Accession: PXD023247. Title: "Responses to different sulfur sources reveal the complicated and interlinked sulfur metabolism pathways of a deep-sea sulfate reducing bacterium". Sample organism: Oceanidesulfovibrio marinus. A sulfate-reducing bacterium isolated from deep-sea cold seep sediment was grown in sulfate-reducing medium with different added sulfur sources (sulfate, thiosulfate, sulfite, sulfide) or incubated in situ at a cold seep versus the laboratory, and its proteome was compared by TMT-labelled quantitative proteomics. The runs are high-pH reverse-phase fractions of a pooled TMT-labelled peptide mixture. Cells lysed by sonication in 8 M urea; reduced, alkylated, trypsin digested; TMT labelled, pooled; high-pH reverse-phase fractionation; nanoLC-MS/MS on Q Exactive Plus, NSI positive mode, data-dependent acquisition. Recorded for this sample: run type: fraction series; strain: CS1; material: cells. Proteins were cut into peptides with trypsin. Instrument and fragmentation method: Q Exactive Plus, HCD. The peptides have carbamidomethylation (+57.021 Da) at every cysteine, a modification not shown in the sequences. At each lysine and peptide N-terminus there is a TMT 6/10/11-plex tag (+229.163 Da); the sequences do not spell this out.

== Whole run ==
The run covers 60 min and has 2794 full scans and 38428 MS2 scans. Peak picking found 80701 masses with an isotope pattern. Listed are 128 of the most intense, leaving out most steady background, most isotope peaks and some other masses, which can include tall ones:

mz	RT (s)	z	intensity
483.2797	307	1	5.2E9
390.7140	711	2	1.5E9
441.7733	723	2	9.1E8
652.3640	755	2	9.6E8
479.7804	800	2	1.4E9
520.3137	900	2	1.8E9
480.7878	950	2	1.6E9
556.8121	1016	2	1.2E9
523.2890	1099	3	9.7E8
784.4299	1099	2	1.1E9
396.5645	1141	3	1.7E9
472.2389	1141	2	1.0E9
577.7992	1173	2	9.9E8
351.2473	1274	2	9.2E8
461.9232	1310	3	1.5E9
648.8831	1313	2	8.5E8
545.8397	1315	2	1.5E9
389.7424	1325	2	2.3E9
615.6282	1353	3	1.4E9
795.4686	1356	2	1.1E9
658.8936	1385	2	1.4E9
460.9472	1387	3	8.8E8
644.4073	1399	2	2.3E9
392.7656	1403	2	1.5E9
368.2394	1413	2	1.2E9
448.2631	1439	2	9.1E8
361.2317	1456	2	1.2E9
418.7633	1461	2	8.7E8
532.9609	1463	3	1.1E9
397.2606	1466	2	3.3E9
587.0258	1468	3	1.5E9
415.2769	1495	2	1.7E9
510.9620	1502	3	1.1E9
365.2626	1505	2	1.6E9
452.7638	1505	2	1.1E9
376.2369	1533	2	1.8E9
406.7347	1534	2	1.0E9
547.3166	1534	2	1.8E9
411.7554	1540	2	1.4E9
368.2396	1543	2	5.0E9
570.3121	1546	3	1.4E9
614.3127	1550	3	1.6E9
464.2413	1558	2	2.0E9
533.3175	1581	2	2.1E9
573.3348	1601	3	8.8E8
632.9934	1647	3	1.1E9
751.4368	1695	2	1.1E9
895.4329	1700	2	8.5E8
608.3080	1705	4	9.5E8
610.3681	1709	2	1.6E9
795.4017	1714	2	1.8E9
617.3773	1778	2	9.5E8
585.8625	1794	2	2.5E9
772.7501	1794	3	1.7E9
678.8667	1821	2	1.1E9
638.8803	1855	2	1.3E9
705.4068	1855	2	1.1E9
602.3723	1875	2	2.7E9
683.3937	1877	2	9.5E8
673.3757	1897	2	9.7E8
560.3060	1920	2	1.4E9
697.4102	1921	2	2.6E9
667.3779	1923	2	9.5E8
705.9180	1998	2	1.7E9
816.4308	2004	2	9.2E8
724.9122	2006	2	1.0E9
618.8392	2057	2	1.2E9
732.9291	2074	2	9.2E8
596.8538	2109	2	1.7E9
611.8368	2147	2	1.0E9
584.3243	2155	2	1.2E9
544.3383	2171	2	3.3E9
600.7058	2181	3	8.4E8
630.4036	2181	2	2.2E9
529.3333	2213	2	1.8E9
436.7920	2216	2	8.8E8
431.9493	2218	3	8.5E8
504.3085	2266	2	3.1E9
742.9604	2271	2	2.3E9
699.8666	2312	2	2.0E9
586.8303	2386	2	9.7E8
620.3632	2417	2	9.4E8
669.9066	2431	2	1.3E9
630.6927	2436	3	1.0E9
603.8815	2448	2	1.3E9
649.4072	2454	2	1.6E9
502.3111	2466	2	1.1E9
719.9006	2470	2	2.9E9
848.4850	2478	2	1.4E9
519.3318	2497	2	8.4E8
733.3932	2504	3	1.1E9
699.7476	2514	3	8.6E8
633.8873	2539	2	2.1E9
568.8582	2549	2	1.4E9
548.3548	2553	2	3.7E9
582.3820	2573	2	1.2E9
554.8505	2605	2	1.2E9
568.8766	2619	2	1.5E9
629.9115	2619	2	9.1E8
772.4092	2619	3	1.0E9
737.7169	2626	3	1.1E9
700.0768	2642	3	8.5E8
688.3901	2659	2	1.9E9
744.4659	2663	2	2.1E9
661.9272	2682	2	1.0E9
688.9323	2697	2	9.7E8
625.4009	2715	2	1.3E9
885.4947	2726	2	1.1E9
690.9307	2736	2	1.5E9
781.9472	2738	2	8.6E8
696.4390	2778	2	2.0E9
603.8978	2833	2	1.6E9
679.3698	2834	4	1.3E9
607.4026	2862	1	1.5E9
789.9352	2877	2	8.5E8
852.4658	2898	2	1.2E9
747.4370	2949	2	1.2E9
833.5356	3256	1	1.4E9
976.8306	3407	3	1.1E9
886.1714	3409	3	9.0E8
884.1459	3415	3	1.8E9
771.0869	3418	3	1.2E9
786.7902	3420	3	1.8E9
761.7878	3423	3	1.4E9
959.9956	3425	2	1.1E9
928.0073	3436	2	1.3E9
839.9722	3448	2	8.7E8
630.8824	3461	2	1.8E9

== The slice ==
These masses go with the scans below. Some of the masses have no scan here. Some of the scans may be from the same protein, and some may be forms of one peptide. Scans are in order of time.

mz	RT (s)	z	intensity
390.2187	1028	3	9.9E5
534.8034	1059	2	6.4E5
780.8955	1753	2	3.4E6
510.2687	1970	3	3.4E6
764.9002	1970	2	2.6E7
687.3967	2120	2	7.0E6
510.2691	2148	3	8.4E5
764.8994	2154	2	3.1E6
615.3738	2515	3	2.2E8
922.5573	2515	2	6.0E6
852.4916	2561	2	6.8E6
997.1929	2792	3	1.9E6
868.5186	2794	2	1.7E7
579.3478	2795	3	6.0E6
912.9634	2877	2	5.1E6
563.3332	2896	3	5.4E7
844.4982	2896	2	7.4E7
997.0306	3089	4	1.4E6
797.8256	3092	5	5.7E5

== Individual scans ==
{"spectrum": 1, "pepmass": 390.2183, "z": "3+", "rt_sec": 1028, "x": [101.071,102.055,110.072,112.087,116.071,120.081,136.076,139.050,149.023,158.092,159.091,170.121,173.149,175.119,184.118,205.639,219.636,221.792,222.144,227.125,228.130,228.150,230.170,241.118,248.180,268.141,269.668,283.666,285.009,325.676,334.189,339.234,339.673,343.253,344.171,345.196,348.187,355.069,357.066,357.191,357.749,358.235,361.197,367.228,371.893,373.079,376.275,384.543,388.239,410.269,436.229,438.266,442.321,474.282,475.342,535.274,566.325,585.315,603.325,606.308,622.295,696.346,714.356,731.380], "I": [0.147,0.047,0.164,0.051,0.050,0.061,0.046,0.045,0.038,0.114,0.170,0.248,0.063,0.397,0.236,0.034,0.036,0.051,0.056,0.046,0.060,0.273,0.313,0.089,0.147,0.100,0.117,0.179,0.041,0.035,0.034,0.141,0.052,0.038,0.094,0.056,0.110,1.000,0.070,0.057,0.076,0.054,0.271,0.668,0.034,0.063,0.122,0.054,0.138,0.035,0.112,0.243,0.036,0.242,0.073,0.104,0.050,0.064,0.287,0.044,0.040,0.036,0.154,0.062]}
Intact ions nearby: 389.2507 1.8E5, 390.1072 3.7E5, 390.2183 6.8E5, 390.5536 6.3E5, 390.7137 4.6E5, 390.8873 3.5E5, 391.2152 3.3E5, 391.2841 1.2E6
Assigned peaks:
y1 +R: 175.119
y2 +W: 361.197
y3 +L: 474.282
y4 +E: 603.325
y5 +Q: 731.380
b1 +H: 367.228
b1++: 184.118
b2 +A: 438.266
b2++: 219.636
b3 +Q: 566.325
b3++: 283.666
b4++ +E: 348.187
y1-NH3: 158.092
y2-NH3: 344.171
y4-H2O: 585.315
y5-NH3: 714.356
y5-H2O++: 357.191
b4-NH3++: 339.673
a1: 339.234
a2: 410.269
precursor-NH3+++: 384.543
Q immonium: 101.071
E immonium: 102.055
H immonium: 110.072
R-NH3 immonium: 112.087
W immonium: 159.091
cleaved tag: 230.170
Peptide: HAQELWR
Posterior probability: 99%

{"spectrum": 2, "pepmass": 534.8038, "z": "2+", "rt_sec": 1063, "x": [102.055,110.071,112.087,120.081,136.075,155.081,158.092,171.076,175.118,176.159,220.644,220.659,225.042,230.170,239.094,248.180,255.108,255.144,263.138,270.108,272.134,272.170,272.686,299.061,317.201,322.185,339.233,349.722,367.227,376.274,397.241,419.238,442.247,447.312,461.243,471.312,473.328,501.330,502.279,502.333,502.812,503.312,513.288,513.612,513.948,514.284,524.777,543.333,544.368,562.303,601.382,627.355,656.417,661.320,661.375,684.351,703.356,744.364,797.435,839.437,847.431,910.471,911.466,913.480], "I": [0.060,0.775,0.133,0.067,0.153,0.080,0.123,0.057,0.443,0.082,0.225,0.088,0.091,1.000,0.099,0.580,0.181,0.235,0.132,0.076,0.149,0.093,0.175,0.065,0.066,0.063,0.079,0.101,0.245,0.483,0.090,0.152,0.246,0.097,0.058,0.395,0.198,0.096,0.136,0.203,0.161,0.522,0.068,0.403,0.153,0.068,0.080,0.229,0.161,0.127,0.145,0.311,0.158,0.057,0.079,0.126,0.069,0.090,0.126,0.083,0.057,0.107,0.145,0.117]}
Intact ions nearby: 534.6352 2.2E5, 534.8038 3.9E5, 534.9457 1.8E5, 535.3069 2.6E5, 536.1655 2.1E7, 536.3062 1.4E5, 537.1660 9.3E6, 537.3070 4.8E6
Assigned peaks:
y1 +R: 175.118
y2 +P: 272.170
y6: 627.355
b2 +PD: 442.247
b3 +A: 513.288
b5 +GN: 684.351
b6 +L: 797.435
y1-NH3: 158.092
y2-NH3: 255.144
R-NH3 immonium: 112.087
cleaved tag: 230.170
Peptide: PDAGNLPR
Posterior probability: 98%

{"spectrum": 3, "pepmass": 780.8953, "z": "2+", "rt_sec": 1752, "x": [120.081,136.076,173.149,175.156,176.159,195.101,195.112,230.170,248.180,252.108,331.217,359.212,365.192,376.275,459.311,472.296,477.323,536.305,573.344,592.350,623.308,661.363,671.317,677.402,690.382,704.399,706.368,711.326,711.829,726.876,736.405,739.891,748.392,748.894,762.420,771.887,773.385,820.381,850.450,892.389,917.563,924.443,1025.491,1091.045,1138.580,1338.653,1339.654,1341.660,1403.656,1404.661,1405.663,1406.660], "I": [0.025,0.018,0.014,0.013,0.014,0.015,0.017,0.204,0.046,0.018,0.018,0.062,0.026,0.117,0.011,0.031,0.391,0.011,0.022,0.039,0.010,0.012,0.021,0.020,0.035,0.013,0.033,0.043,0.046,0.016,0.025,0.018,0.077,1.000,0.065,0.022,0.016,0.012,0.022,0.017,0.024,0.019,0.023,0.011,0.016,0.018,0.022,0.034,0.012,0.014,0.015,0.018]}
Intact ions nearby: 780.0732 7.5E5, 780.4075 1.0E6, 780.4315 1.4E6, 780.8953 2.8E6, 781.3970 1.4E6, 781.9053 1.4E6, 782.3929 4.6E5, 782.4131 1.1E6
Assigned peaks:
y1 +K: 376.275
y2 +C: 536.305
b1 +E: 359.212
b2 +L: 472.296
b3 +T: 573.344
y5-CH4SO: 924.443
y6-CH4SO: 1025.491
y7-CH4SO: 1138.580
a1: 331.217
precursor-CH4SO++: 748.894
precursor-H2O++: 771.887
cleaved tag: 230.170
Peptide: ELTSW[Dioxidation]M[Oxidation]CK
Posterior probability: 40%

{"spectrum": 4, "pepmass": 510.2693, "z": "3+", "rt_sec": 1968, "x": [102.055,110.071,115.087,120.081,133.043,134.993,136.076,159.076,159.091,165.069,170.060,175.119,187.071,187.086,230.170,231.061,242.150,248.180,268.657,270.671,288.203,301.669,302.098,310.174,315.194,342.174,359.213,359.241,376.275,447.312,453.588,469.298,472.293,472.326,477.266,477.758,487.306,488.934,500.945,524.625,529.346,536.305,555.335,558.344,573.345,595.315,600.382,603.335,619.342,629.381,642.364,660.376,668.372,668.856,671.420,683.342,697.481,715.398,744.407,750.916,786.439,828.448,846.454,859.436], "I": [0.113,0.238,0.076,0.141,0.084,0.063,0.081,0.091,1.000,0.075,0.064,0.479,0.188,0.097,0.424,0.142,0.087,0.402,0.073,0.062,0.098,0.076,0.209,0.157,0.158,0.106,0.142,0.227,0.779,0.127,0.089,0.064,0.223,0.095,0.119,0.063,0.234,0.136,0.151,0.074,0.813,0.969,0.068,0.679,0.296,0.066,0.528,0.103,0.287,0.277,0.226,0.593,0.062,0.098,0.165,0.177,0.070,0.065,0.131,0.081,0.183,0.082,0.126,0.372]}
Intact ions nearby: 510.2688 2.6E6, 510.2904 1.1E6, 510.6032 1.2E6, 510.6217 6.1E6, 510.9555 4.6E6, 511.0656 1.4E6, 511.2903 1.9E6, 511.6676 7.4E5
Assigned peaks:
y1 +K: 376.275
y2 +C: 536.305
y2++: 268.657
y3 +M[Oxidation]: 683.342
y3++: 342.174
b1 +E: 359.213
b2 +L: 472.293
b3 +T: 573.345
b4 +S: 660.376
b5 +W: 846.454
y3-CH4SO: 619.342
y3-CH4SO++: 310.174
b3-H2O: 555.335
b4-H2O: 642.364
b5-H2O: 828.448
precursor-CH4SO+++: 488.934
E immonium: 102.055
C(cam) immonium: 133.043
W immonium: 159.091
cleaved tag: 230.170
Peptide: ELTSWM[Oxidation]CK
Posterior probability: 99%
Likely co-fragmented peptide: VGTAADDAAGLAIR (3+), giving y1 175.119, y2 288.203, y3 359.241, y4 472.326, b3 487.306, y5 529.346, b4 558.344, y6 600.382, b5 629.381, y7 671.420, b6 744.407, b7 859.436

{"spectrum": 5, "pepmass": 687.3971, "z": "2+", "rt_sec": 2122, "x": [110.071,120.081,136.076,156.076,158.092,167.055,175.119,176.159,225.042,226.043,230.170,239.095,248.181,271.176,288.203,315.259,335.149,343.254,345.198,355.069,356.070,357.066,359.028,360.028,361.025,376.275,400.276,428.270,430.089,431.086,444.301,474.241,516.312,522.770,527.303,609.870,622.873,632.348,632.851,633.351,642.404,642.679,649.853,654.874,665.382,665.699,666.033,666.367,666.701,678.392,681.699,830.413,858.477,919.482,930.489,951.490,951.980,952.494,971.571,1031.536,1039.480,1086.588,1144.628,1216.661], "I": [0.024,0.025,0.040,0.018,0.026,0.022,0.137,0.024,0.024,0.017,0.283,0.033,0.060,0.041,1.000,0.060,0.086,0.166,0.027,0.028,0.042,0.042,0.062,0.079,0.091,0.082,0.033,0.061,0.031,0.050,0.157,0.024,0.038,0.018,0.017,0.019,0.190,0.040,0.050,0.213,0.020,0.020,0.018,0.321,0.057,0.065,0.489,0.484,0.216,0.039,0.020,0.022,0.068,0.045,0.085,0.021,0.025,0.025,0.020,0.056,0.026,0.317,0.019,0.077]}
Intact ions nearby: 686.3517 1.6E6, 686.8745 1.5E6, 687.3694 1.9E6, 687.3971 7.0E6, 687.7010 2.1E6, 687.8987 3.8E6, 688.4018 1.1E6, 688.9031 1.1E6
Assigned peaks:
y1 +R: 175.119
y2 +L: 288.203
y4 +ID: 516.312
y8: 930.489
y9 +T: 1031.536
b1 +L: 343.254
b2 +T: 444.301
b4 +PT: 642.404
b6 +SE: 858.477
b8 +ID: 1086.588
y1-NH3: 158.092
y2-NH3: 271.176
a1: 315.259
precursor-H2O++: 678.392
cleaved tag: 230.170
Peptide: LTPTSEIDLR
Posterior probability: 99%

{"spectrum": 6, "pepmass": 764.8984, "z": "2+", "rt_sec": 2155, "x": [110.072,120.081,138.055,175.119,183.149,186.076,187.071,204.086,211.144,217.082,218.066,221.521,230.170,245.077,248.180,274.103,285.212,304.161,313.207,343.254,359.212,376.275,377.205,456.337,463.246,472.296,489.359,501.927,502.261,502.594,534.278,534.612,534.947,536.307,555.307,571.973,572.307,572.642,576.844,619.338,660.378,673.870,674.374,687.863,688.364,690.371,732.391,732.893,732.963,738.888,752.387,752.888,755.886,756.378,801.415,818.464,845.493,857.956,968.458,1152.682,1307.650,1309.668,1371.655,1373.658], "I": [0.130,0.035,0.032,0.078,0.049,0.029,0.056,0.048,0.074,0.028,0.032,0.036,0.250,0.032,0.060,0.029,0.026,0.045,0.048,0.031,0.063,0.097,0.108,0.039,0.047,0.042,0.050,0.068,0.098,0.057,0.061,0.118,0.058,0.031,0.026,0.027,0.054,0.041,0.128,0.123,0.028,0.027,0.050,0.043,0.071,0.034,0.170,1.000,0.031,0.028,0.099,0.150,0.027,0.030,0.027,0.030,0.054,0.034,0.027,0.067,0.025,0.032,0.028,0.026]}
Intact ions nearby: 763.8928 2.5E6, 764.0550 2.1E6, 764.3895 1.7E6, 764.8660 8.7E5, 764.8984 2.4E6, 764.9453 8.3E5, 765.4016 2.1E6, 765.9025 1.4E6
The same neutral mass as scan 4, in a different charge state, but 3 min later. Shared peaks include that scan's b1, b2, b4, y1 and y2.
Assigned peaks:
y1 +K: 376.275
y2 +C: 536.307
b1 +E: 359.212
b2 +L: 472.296
b4 +TS: 660.378
precursor-H2O++: 755.886
precursor-NH3++: 756.378
cleaved tag: 230.170
Peptide: ELTSWM[Oxidation]CK
Posterior probability: 90%

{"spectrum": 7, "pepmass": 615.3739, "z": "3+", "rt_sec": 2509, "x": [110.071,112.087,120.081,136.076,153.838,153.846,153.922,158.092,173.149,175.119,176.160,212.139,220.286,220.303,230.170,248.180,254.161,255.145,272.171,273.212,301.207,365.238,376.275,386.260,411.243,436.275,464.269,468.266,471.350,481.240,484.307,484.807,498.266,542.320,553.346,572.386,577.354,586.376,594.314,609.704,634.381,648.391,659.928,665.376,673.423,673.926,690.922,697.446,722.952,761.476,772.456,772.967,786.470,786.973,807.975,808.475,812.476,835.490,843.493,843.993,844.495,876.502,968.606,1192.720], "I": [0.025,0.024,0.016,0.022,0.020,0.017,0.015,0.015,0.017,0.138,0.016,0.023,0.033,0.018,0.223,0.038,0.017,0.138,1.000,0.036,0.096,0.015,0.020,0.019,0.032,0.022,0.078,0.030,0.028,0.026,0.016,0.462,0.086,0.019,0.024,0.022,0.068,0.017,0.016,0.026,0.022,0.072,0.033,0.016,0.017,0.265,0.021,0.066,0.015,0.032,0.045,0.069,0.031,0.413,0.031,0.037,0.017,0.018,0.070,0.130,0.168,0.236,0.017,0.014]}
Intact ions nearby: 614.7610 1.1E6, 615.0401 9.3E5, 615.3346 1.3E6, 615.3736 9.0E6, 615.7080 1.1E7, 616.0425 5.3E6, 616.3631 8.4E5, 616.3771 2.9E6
Assigned peaks:
y1 +R: 175.119
y2 +P: 272.171
y4 +PE: 498.266
y6 +LK: 968.606
y6++: 484.807
y7++ +D: 542.320
y9++ +AL: 634.381
y10++ +L: 690.922
y11++ +Y: 772.456
b1 +A: 301.207
b2 +Y: 464.269
b3 +L: 577.354
b4 +A: 648.391
b5 +L: 761.476
b6 +D: 876.502
b8++ +LK: 673.926
b10++ +PE: 786.973
y1-NH3: 158.092
y2-H2O: 254.161
y2-NH3: 255.145
y4-NH3: 481.240
a1: 273.212
a2: 436.275
internal-LK: 471.350
internal-DLK: 586.376
internal-LKPE: 697.446
R-NH3 immonium: 112.087
Y immonium: 136.076
cleaved tag: 230.170
Peptide: AYLALDLKPEPR
Posterior probability: 99%

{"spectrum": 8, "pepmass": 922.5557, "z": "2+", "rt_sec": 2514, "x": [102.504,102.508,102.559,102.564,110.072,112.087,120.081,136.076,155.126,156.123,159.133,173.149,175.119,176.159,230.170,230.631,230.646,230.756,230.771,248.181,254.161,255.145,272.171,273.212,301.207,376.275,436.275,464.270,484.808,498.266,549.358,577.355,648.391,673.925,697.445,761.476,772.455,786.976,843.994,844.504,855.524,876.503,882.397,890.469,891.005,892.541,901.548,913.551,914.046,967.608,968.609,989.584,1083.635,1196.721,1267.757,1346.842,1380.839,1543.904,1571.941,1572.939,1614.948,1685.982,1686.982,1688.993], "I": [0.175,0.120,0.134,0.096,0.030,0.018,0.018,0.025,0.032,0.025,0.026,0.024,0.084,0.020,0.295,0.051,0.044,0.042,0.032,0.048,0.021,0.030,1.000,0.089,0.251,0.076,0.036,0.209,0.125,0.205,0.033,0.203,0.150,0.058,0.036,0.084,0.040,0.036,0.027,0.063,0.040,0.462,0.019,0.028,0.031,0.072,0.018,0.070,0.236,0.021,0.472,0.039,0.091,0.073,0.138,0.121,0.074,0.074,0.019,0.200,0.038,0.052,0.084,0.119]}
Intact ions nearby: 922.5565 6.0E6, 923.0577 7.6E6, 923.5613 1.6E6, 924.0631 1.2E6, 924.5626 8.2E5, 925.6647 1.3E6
The same neutral mass as scan 7, in a different charge state and at about the same time. The peaks in common include scan 7's b8++, b10++, y1, y2, y4, y6, y6++ and y11++.
Assigned peaks:
y1 +R: 175.119
y2 +P: 272.171
y4 +PE: 498.266
y5 +K: 855.524
y6 +L: 968.609
y6++: 484.808
y7 +D: 1083.635
y8 +L: 1196.721
y9 +A: 1267.757
y10 +L: 1380.839
y11 +Y: 1543.904
y11++: 772.455
b1 +A: 301.207
b2 +Y: 464.270
b3 +L: 577.355
b4 +A: 648.391
b5 +L: 761.476
b6 +D: 876.503
b7 +L: 989.584
b8 +K: 1346.842
b8++: 673.925
b10 +PE: 1572.939
b10++: 786.976
y2-H2O: 254.161
y2-NH3: 255.145
a1: 273.212
a2: 436.275
a3: 549.358
precursor-H2O++: 913.551
precursor-NH3++: 914.046
internal-LKPE: 697.445
R-NH3 immonium: 112.087
Y immonium: 136.076
cleaved tag: 230.170
Peptide: AYLALDLKPEPR
Posterior probability: 99%

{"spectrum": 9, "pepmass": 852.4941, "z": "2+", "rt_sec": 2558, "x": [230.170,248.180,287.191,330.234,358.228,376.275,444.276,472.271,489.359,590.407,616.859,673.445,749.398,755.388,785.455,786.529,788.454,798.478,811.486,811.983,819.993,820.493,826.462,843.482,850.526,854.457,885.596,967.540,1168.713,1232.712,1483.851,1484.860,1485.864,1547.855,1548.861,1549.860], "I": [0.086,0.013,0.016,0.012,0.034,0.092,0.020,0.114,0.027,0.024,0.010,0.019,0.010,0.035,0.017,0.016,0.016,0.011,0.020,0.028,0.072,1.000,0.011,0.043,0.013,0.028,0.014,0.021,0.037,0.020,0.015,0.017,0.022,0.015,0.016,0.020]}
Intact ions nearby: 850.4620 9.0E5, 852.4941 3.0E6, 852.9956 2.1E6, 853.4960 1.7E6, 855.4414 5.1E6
Assigned peaks:
y1 +K: 376.275
y2 +L: 489.359
y3 +T: 590.407
y5 +LM[Oxidation]: 850.526
y9: 1232.712
y9++: 616.859
b1 +G: 287.191
b2 +A: 358.228
b3 +N: 472.271
b6 +PGE: 755.388
b7 +V: 854.457
b8 +L: 967.540
y4-CH4SO: 673.445
y5-CH4SO: 786.529
y6-CH4SO: 885.596
y9-CH4SO: 1168.713
a2: 330.234
a3: 444.276
a7: 826.462
precursor-CH4SO++: 820.493
precursor-H2O++: 843.482
cleaved tag: 230.170
Peptide: GANPGEVLM[Oxidation]TLK
Posterior probability: 99%

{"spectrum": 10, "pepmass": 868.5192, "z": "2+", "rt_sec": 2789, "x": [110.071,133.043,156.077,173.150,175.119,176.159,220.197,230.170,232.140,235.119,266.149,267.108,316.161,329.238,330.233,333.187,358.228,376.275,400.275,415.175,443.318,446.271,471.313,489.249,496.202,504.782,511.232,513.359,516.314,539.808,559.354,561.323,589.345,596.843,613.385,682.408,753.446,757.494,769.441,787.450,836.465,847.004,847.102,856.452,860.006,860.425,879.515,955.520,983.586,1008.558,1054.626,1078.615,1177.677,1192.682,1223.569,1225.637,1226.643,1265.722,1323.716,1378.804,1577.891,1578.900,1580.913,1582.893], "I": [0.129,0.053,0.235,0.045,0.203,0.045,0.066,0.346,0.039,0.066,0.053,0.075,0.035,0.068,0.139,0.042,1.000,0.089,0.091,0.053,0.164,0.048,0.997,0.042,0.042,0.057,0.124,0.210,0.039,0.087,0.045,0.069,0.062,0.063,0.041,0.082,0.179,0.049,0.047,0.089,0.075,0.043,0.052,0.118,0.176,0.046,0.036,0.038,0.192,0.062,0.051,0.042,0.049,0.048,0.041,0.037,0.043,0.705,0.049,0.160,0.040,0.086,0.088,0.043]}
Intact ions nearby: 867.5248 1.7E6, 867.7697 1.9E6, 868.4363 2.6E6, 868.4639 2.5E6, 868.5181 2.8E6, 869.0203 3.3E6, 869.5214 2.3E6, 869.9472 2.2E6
Assigned peaks:
y1 +R: 175.119
y2 +G: 232.140
y3 +T: 333.187
y4 +L: 446.271
y5 +I: 559.354
y7 +VV: 757.494
y9 +PE: 983.586
y10 +A: 1054.626
y12 +PN: 1265.722
y13 +L: 1378.804
b1 +Q: 358.228
b2 +L: 471.313
b4 +PN: 682.408
b5 +A: 753.446
b8 +PEV: 1078.615
b9 +V: 1177.677
y3-NH3: 316.161
a1: 330.233
a2: 443.318
precursor-NH3++: 860.006
cleaved tag: 230.170
Peptide: QLPNAPEVVILTGR
Posterior probability: 99%

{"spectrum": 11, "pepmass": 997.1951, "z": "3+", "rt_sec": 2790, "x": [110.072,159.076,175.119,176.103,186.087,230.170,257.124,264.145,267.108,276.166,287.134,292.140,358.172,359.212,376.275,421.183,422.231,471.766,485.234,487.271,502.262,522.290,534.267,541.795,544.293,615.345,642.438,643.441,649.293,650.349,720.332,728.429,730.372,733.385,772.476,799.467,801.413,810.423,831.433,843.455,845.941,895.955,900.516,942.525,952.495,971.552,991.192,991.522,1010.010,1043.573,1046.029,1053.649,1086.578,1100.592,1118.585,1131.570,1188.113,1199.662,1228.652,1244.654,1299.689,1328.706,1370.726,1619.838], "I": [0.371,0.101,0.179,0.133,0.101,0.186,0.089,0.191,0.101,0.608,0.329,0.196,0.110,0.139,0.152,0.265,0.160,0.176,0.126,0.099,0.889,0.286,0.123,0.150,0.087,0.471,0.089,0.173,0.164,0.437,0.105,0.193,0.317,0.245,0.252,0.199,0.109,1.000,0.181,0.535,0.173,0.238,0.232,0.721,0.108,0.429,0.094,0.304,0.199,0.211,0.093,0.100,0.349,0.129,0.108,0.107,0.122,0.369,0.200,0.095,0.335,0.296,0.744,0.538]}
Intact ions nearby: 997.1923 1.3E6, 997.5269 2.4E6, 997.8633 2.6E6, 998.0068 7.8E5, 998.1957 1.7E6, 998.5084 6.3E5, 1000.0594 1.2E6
Assigned peaks:
y1 +R: 175.119
y2 +T: 276.166
y4 +PE: 502.262
y5 +L: 615.345
y6 +I: 728.429
y7 +A: 799.467
y8 +T: 900.516
y9 +A: 971.552
y10 +D: 1086.578
y11 +L: 1199.662
y12 +E: 1328.706
y13++ +H: 733.385
y15 +PG: 1619.838
y15++: 810.423
y16++ +A: 845.941
b1 +E: 359.212
b2 +Q: 487.271
b3 +G: 544.293
b4 +W: 730.372
b5 +L: 843.455
b6 +V: 942.525
b7 +T: 1043.573
b8 +G: 1100.592
b9 +Q: 1228.652
b10 +A: 1299.689
b11 +A: 1370.726
b14++ +PGH: 831.433
b15++ +E: 895.955
b16++ +L: 952.495
b17++ +D: 1010.010
b20++ +ATA: 1131.570
b21++ +I: 1188.113
b22++ +L: 1244.654
y4-NH3: 485.234
y15-H2O++: 801.413
precursor-H2O+++: 991.192
precursor-NH3+++: 991.522
internal-TG: 159.076
internal-QG: 186.087
internal-GQA: 257.124
internal-HE: 267.108
internal-TGQ: 287.134
internal-PGH: 292.140
internal-TGQA: 358.172
internal-PGHE: 421.183
internal-PGHEL: 534.267
internal-PGHELD: 649.293
H immonium: 110.072
cleaved tag: 230.170
Peptide: EQGWLVTGQAAPGHELDATAILPETR
Posterior probability: 99%

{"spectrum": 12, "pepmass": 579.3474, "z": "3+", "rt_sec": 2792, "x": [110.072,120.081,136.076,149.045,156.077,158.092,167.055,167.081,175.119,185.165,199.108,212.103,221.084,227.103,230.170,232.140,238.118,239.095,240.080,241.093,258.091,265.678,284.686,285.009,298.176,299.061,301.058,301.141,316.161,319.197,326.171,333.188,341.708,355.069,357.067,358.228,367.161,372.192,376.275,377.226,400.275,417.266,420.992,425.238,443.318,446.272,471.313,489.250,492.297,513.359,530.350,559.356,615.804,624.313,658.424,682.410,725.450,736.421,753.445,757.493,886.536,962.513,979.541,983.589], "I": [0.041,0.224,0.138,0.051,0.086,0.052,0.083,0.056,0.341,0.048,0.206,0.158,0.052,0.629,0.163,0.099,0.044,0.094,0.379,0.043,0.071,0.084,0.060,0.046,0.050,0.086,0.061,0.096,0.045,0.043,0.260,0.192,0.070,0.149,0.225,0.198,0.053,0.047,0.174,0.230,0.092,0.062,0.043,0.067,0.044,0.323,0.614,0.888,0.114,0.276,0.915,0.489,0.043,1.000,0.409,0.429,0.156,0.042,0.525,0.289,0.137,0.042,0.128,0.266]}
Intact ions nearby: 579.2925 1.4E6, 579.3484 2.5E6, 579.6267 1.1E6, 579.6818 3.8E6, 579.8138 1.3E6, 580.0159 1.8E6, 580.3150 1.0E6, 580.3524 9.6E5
Same neutral mass as scan 10, in a different charge state and at about the same time. Shared peaks include that scan's b5, y1, y2, y3, y4, y5, y7 and y9.
Assigned peaks:
y1 +R: 175.119
y2 +G: 232.140
y3 +T: 333.188
y4 +L: 446.272
y5 +I: 559.356
y6 +V: 658.424
y7 +V: 757.493
y8 +E: 886.536
y9 +P: 983.589
y9++: 492.297
b1 +Q: 358.228
b2 +L: 471.313
b4 +PN: 682.410
b5 +A: 753.445
b7 +PE: 979.541
y1-NH3: 158.092
y3-NH3: 316.161
b5-NH3: 736.421
b7-NH3: 962.513
a2: 443.318
a5: 725.450
internal-PEV: 326.171
internal-PEVV: 425.238
cleaved tag: 230.170
Peptide: QLPNAPEVVILTGR
Posterior probability: 99%

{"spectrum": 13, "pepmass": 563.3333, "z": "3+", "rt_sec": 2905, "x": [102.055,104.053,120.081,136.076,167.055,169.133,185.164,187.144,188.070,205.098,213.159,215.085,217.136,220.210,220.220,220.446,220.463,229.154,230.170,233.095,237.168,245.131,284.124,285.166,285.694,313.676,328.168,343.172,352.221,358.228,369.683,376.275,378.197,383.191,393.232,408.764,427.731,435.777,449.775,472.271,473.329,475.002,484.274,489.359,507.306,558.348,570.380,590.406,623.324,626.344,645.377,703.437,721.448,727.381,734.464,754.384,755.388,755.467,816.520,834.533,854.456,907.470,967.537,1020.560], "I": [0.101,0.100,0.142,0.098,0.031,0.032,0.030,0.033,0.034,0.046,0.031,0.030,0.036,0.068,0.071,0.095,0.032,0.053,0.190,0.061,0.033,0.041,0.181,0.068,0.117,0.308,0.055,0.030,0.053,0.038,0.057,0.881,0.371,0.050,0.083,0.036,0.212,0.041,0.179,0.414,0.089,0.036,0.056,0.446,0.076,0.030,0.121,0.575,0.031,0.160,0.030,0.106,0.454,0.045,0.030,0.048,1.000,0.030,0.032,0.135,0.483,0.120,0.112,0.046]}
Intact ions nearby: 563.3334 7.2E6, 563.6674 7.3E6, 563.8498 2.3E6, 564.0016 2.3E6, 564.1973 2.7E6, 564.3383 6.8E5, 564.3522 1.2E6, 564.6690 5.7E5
Relative to scan 9, this peptide measures about 16.00 Da lighter. Recurring here: that scan's b2, b3, b6, b7, b8, y1, y2 and y3. Moved by the same mass: that scan's y5 to 834.533.
Assigned peaks:
y1 +K: 376.275
y2 +L: 489.359
y3 +T: 590.406
y4 +M: 721.448
y5 +L: 834.533
b2 +GA: 358.228
b3 +N: 472.271
b5 +PG: 626.344
b6 +E: 755.388
b7 +V: 854.456
b8 +L: 967.537
y4-H2O: 703.437
y4-H2O++: 352.221
y5-H2O: 816.520
y5-H2O++: 408.764
internal-VL-CO: 185.164
internal-MT-CO: 205.098
internal-VL: 213.159
internal-MT-H2O: 215.085
internal-LM-CO: 217.136
internal-MT: 233.095
internal-LM: 245.131
internal-PGE: 284.124
internal-PGEV: 383.191
E immonium: 102.055
M immonium: 104.053
cleaved tag: 230.170
Peptide: GANPGEVLMTLK
Posterior probability: 99%

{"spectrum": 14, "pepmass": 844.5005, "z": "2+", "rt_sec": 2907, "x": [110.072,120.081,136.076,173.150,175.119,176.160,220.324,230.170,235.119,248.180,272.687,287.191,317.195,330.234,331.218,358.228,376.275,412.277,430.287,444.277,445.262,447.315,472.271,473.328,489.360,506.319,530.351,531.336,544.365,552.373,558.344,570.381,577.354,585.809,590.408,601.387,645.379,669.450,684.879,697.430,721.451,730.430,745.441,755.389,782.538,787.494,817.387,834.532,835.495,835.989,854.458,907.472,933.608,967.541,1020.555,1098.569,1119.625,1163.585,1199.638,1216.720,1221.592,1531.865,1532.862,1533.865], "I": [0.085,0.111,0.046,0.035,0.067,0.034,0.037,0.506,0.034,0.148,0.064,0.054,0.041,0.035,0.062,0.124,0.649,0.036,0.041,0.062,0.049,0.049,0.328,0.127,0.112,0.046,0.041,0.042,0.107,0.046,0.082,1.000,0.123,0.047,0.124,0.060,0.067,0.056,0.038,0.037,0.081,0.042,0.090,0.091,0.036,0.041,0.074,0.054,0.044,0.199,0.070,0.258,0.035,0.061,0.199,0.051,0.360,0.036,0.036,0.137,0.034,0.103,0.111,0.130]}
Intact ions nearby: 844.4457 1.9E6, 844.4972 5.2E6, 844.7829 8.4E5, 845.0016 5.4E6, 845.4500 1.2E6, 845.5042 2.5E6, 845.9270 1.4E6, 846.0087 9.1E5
The same neutral mass as scan 13, at another charge and at about the same time. Recurring here: that scan's b6, b7, b8, y1, y2, y3, y4 and y5.
Assigned peaks:
y1 +K: 376.275
y2 +L: 489.360
y3 +T: 590.408
y4 +M: 721.451
y5 +L: 834.532
y6 +V: 933.608
y9 +PGE: 1216.720
b1 +G: 287.191
b2 +A: 358.228
b3 +N: 472.271
b6 +PGE: 755.389
b7 +V: 854.458
b8 +L: 967.541
b10 +MT: 1199.638
a2: 330.234
a3: 444.277
precursor-H2O++: 835.495
precursor-NH3++: 835.989
cleaved tag: 230.170
Peptide: GANPGEVLMTLK
Posterior probability: 90%

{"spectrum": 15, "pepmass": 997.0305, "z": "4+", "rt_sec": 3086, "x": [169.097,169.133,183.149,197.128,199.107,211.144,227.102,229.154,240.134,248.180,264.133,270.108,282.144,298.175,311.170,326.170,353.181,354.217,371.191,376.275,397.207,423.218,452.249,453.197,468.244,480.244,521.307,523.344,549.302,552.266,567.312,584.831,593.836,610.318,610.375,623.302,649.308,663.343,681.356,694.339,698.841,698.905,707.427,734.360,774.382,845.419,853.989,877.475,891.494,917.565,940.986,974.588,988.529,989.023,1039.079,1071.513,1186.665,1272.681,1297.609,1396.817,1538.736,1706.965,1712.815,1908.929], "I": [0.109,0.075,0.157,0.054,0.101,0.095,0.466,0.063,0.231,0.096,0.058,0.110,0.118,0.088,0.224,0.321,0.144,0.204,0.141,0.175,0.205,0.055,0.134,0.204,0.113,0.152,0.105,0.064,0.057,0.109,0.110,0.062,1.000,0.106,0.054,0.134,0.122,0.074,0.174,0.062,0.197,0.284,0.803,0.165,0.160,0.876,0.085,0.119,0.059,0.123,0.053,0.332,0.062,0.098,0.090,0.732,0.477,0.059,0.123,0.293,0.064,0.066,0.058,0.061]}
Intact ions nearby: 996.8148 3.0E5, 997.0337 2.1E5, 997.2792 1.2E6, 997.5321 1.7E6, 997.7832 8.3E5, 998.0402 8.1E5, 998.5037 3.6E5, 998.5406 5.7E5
Assigned peaks:
y1 +K: 376.275
y2 +F: 523.344
y3 +S: 610.375
y4 +P: 707.427
y4++: 354.217
y6 +PL: 917.565
y7 +G: 974.588
y9 +PD: 1186.665
y9++: 593.836
y11++ +PL: 698.905
y15: 1706.965
y15++: 853.989
y19++: 1039.079
b5: 774.382
b6 +A: 845.419
b8 +PE: 1071.513
b10 +PE: 1297.609
b15: 1712.815
b17 +PV: 1908.929
y9-H2O++: 584.831
internal-AP: 169.097
internal-PV-CO: 169.133
internal-PL-CO: 183.149
internal-PV: 197.128
internal-PT: 199.107
internal-PL: 211.144
internal-PE: 227.102
internal-APA: 240.134
internal-PDG: 270.108
internal-VPT: 298.175
internal-APAA: 311.170
internal-PEV: 326.170
internal-EVAA: 371.191
internal-PEVA: 397.207
internal-PEPE: 453.197
internal-PEVAA: 468.244
internal-PLPDG: 480.244
internal-PAAAPL: 521.307
internal-PEPEV: 552.266
internal-PVPTTA: 567.312
internal-PEPEVA: 623.302
Peptide: TGEEQAPEPEVAASSPVPTTAPAAAPLPDGPLPSFK
Posterior probability: 90%

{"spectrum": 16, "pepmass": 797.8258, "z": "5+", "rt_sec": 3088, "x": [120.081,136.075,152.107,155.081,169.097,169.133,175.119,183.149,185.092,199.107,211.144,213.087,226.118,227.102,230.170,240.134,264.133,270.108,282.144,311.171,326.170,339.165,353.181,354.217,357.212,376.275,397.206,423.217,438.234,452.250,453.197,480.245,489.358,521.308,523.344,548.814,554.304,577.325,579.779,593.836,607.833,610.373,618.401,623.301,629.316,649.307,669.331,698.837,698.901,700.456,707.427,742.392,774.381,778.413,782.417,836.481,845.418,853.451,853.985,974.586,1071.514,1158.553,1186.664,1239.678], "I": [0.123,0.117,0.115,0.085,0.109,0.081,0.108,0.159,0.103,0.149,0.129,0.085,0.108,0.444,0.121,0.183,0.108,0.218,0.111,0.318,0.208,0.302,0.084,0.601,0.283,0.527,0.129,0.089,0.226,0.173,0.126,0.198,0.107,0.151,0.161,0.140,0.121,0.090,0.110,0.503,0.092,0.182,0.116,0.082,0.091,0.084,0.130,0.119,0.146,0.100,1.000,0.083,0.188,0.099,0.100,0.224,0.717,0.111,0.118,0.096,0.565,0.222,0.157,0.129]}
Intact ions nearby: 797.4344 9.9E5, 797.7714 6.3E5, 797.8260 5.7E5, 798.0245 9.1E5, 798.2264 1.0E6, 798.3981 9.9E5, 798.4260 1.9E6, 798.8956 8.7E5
Same neutral mass as scan 15, in a different charge state and at about the same time. The peaks in common include scan 15's y3, y4, y4++, y7, y9, y9++, y11++ and y15++.
Assigned peaks:
y1 +K: 376.275
y2 +F: 523.344
y3 +S: 610.373
y4 +P: 707.427
y4++: 354.217
y7 +GPL: 974.586
y9 +PD: 1186.664
y9++: 593.836
y11++ +PL: 698.901
y15++: 853.985
b5: 774.381
b6 +A: 845.418
b8 +PE: 1071.514
internal-GP: 155.081
internal-AP: 169.097
internal-PL-CO: 183.149
internal-SP: 185.092
internal-PT: 199.107
internal-PL: 211.144
internal-PD: 213.087
internal-PE: 227.102
internal-APA: 240.134
internal-PDG: 270.108
internal-APAA: 311.171
internal-PEV: 326.170
internal-PEVA: 397.206
internal-PEPE: 453.197
internal-PLPDG: 480.245
internal-PAAAPL: 521.308
internal-PEPEVA: 623.301
F immonium: 120.081
cleaved tag: 230.170
Peptide: TGEEQAPEPEVAASSPVPTTAPAAAPLPDGPLPSFK
Posterior probability: 90%

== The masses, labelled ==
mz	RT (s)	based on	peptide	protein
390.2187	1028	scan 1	HAQELWR	4Fe-4S dicluster domain-containing protein (A0A6P1ZD44)
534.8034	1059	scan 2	PDAGNLPR	cas7c
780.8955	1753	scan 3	ELTSW[Dioxidation]M[Oxidation]CK (only a guess)	cas7c, if the peptide is right
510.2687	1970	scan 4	ELTSWM[Oxidation]CK	cas7c
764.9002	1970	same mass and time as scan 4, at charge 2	ELTSWM[Oxidation]CK	cas7c
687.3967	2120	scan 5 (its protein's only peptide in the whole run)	LTPTSEIDLR	TonB-dependent receptor (A0A6P1ZE71) (rests on one peptide)
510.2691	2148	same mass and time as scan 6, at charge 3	ELTSWM[Oxidation]CK	cas7c
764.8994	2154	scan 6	ELTSWM[Oxidation]CK	cas7c
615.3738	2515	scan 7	AYLALDLKPEPR	cas7c
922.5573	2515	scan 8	AYLALDLKPEPR	cas7c
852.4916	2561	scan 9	GANPGEVLM[Oxidation]TLK	4Fe-4S dicluster domain-containing protein (A0A6P1ZD44)
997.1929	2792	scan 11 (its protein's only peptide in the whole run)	EQGWLVTGQAAPGHELDATAILPETR	Phosphodiesterase (A0A6P1ZFY0) (rests on one peptide)
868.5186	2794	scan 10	QLPNAPEVVILTGR	Sigma-54-dependent Fis family transcriptional regulator (A0A6P1ZGY1)
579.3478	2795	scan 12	QLPNAPEVVILTGR	Sigma-54-dependent Fis family transcriptional regulator (A0A6P1ZGY1)
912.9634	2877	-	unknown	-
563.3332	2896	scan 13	GANPGEVLMTLK	4Fe-4S dicluster domain-containing protein (A0A6P1ZD44)
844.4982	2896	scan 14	GANPGEVLMTLK	4Fe-4S dicluster domain-containing protein (A0A6P1ZD44)
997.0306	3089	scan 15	TGEEQAPEPEVAASSPVPTTAPAAAPLPDGPLPSFK	Sigma-54-dependent Fis family transcriptional regulator (A0A6P1ZGY1)
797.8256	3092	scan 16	TGEEQAPEPEVAASSPVPTTAPAAAPLPDGPLPSFK	Sigma-54-dependent Fis family transcriptional regulator (A0A6P1ZGY1)

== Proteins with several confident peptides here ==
- Scans 1, 9, 13 and 14: 2 peptides of 4Fe-4S dicluster domain-containing protein (DQK91_16385, A0A6P1ZD44). These scans cover residues 59-65 and 79-90 of its 100 residues.
- Scans 2, 4, 6, 7 and 8: 3 peptides of Type I-C CRISPR-associated protein Cas7/Csd2 (cas7c, A0ABX6NI78). These scans cover residues 25-32, 82-93 and 104-111 of its 288 residues. Scan 3 may belong here too.
- Scans 10, 12, 15 and 16: 2 peptides of Sigma-54-dependent Fis family transcriptional regulator (DQK91_10480, A0A6P1ZGY1). These scans cover residues 69-82 and 397-432 of its 479 residues.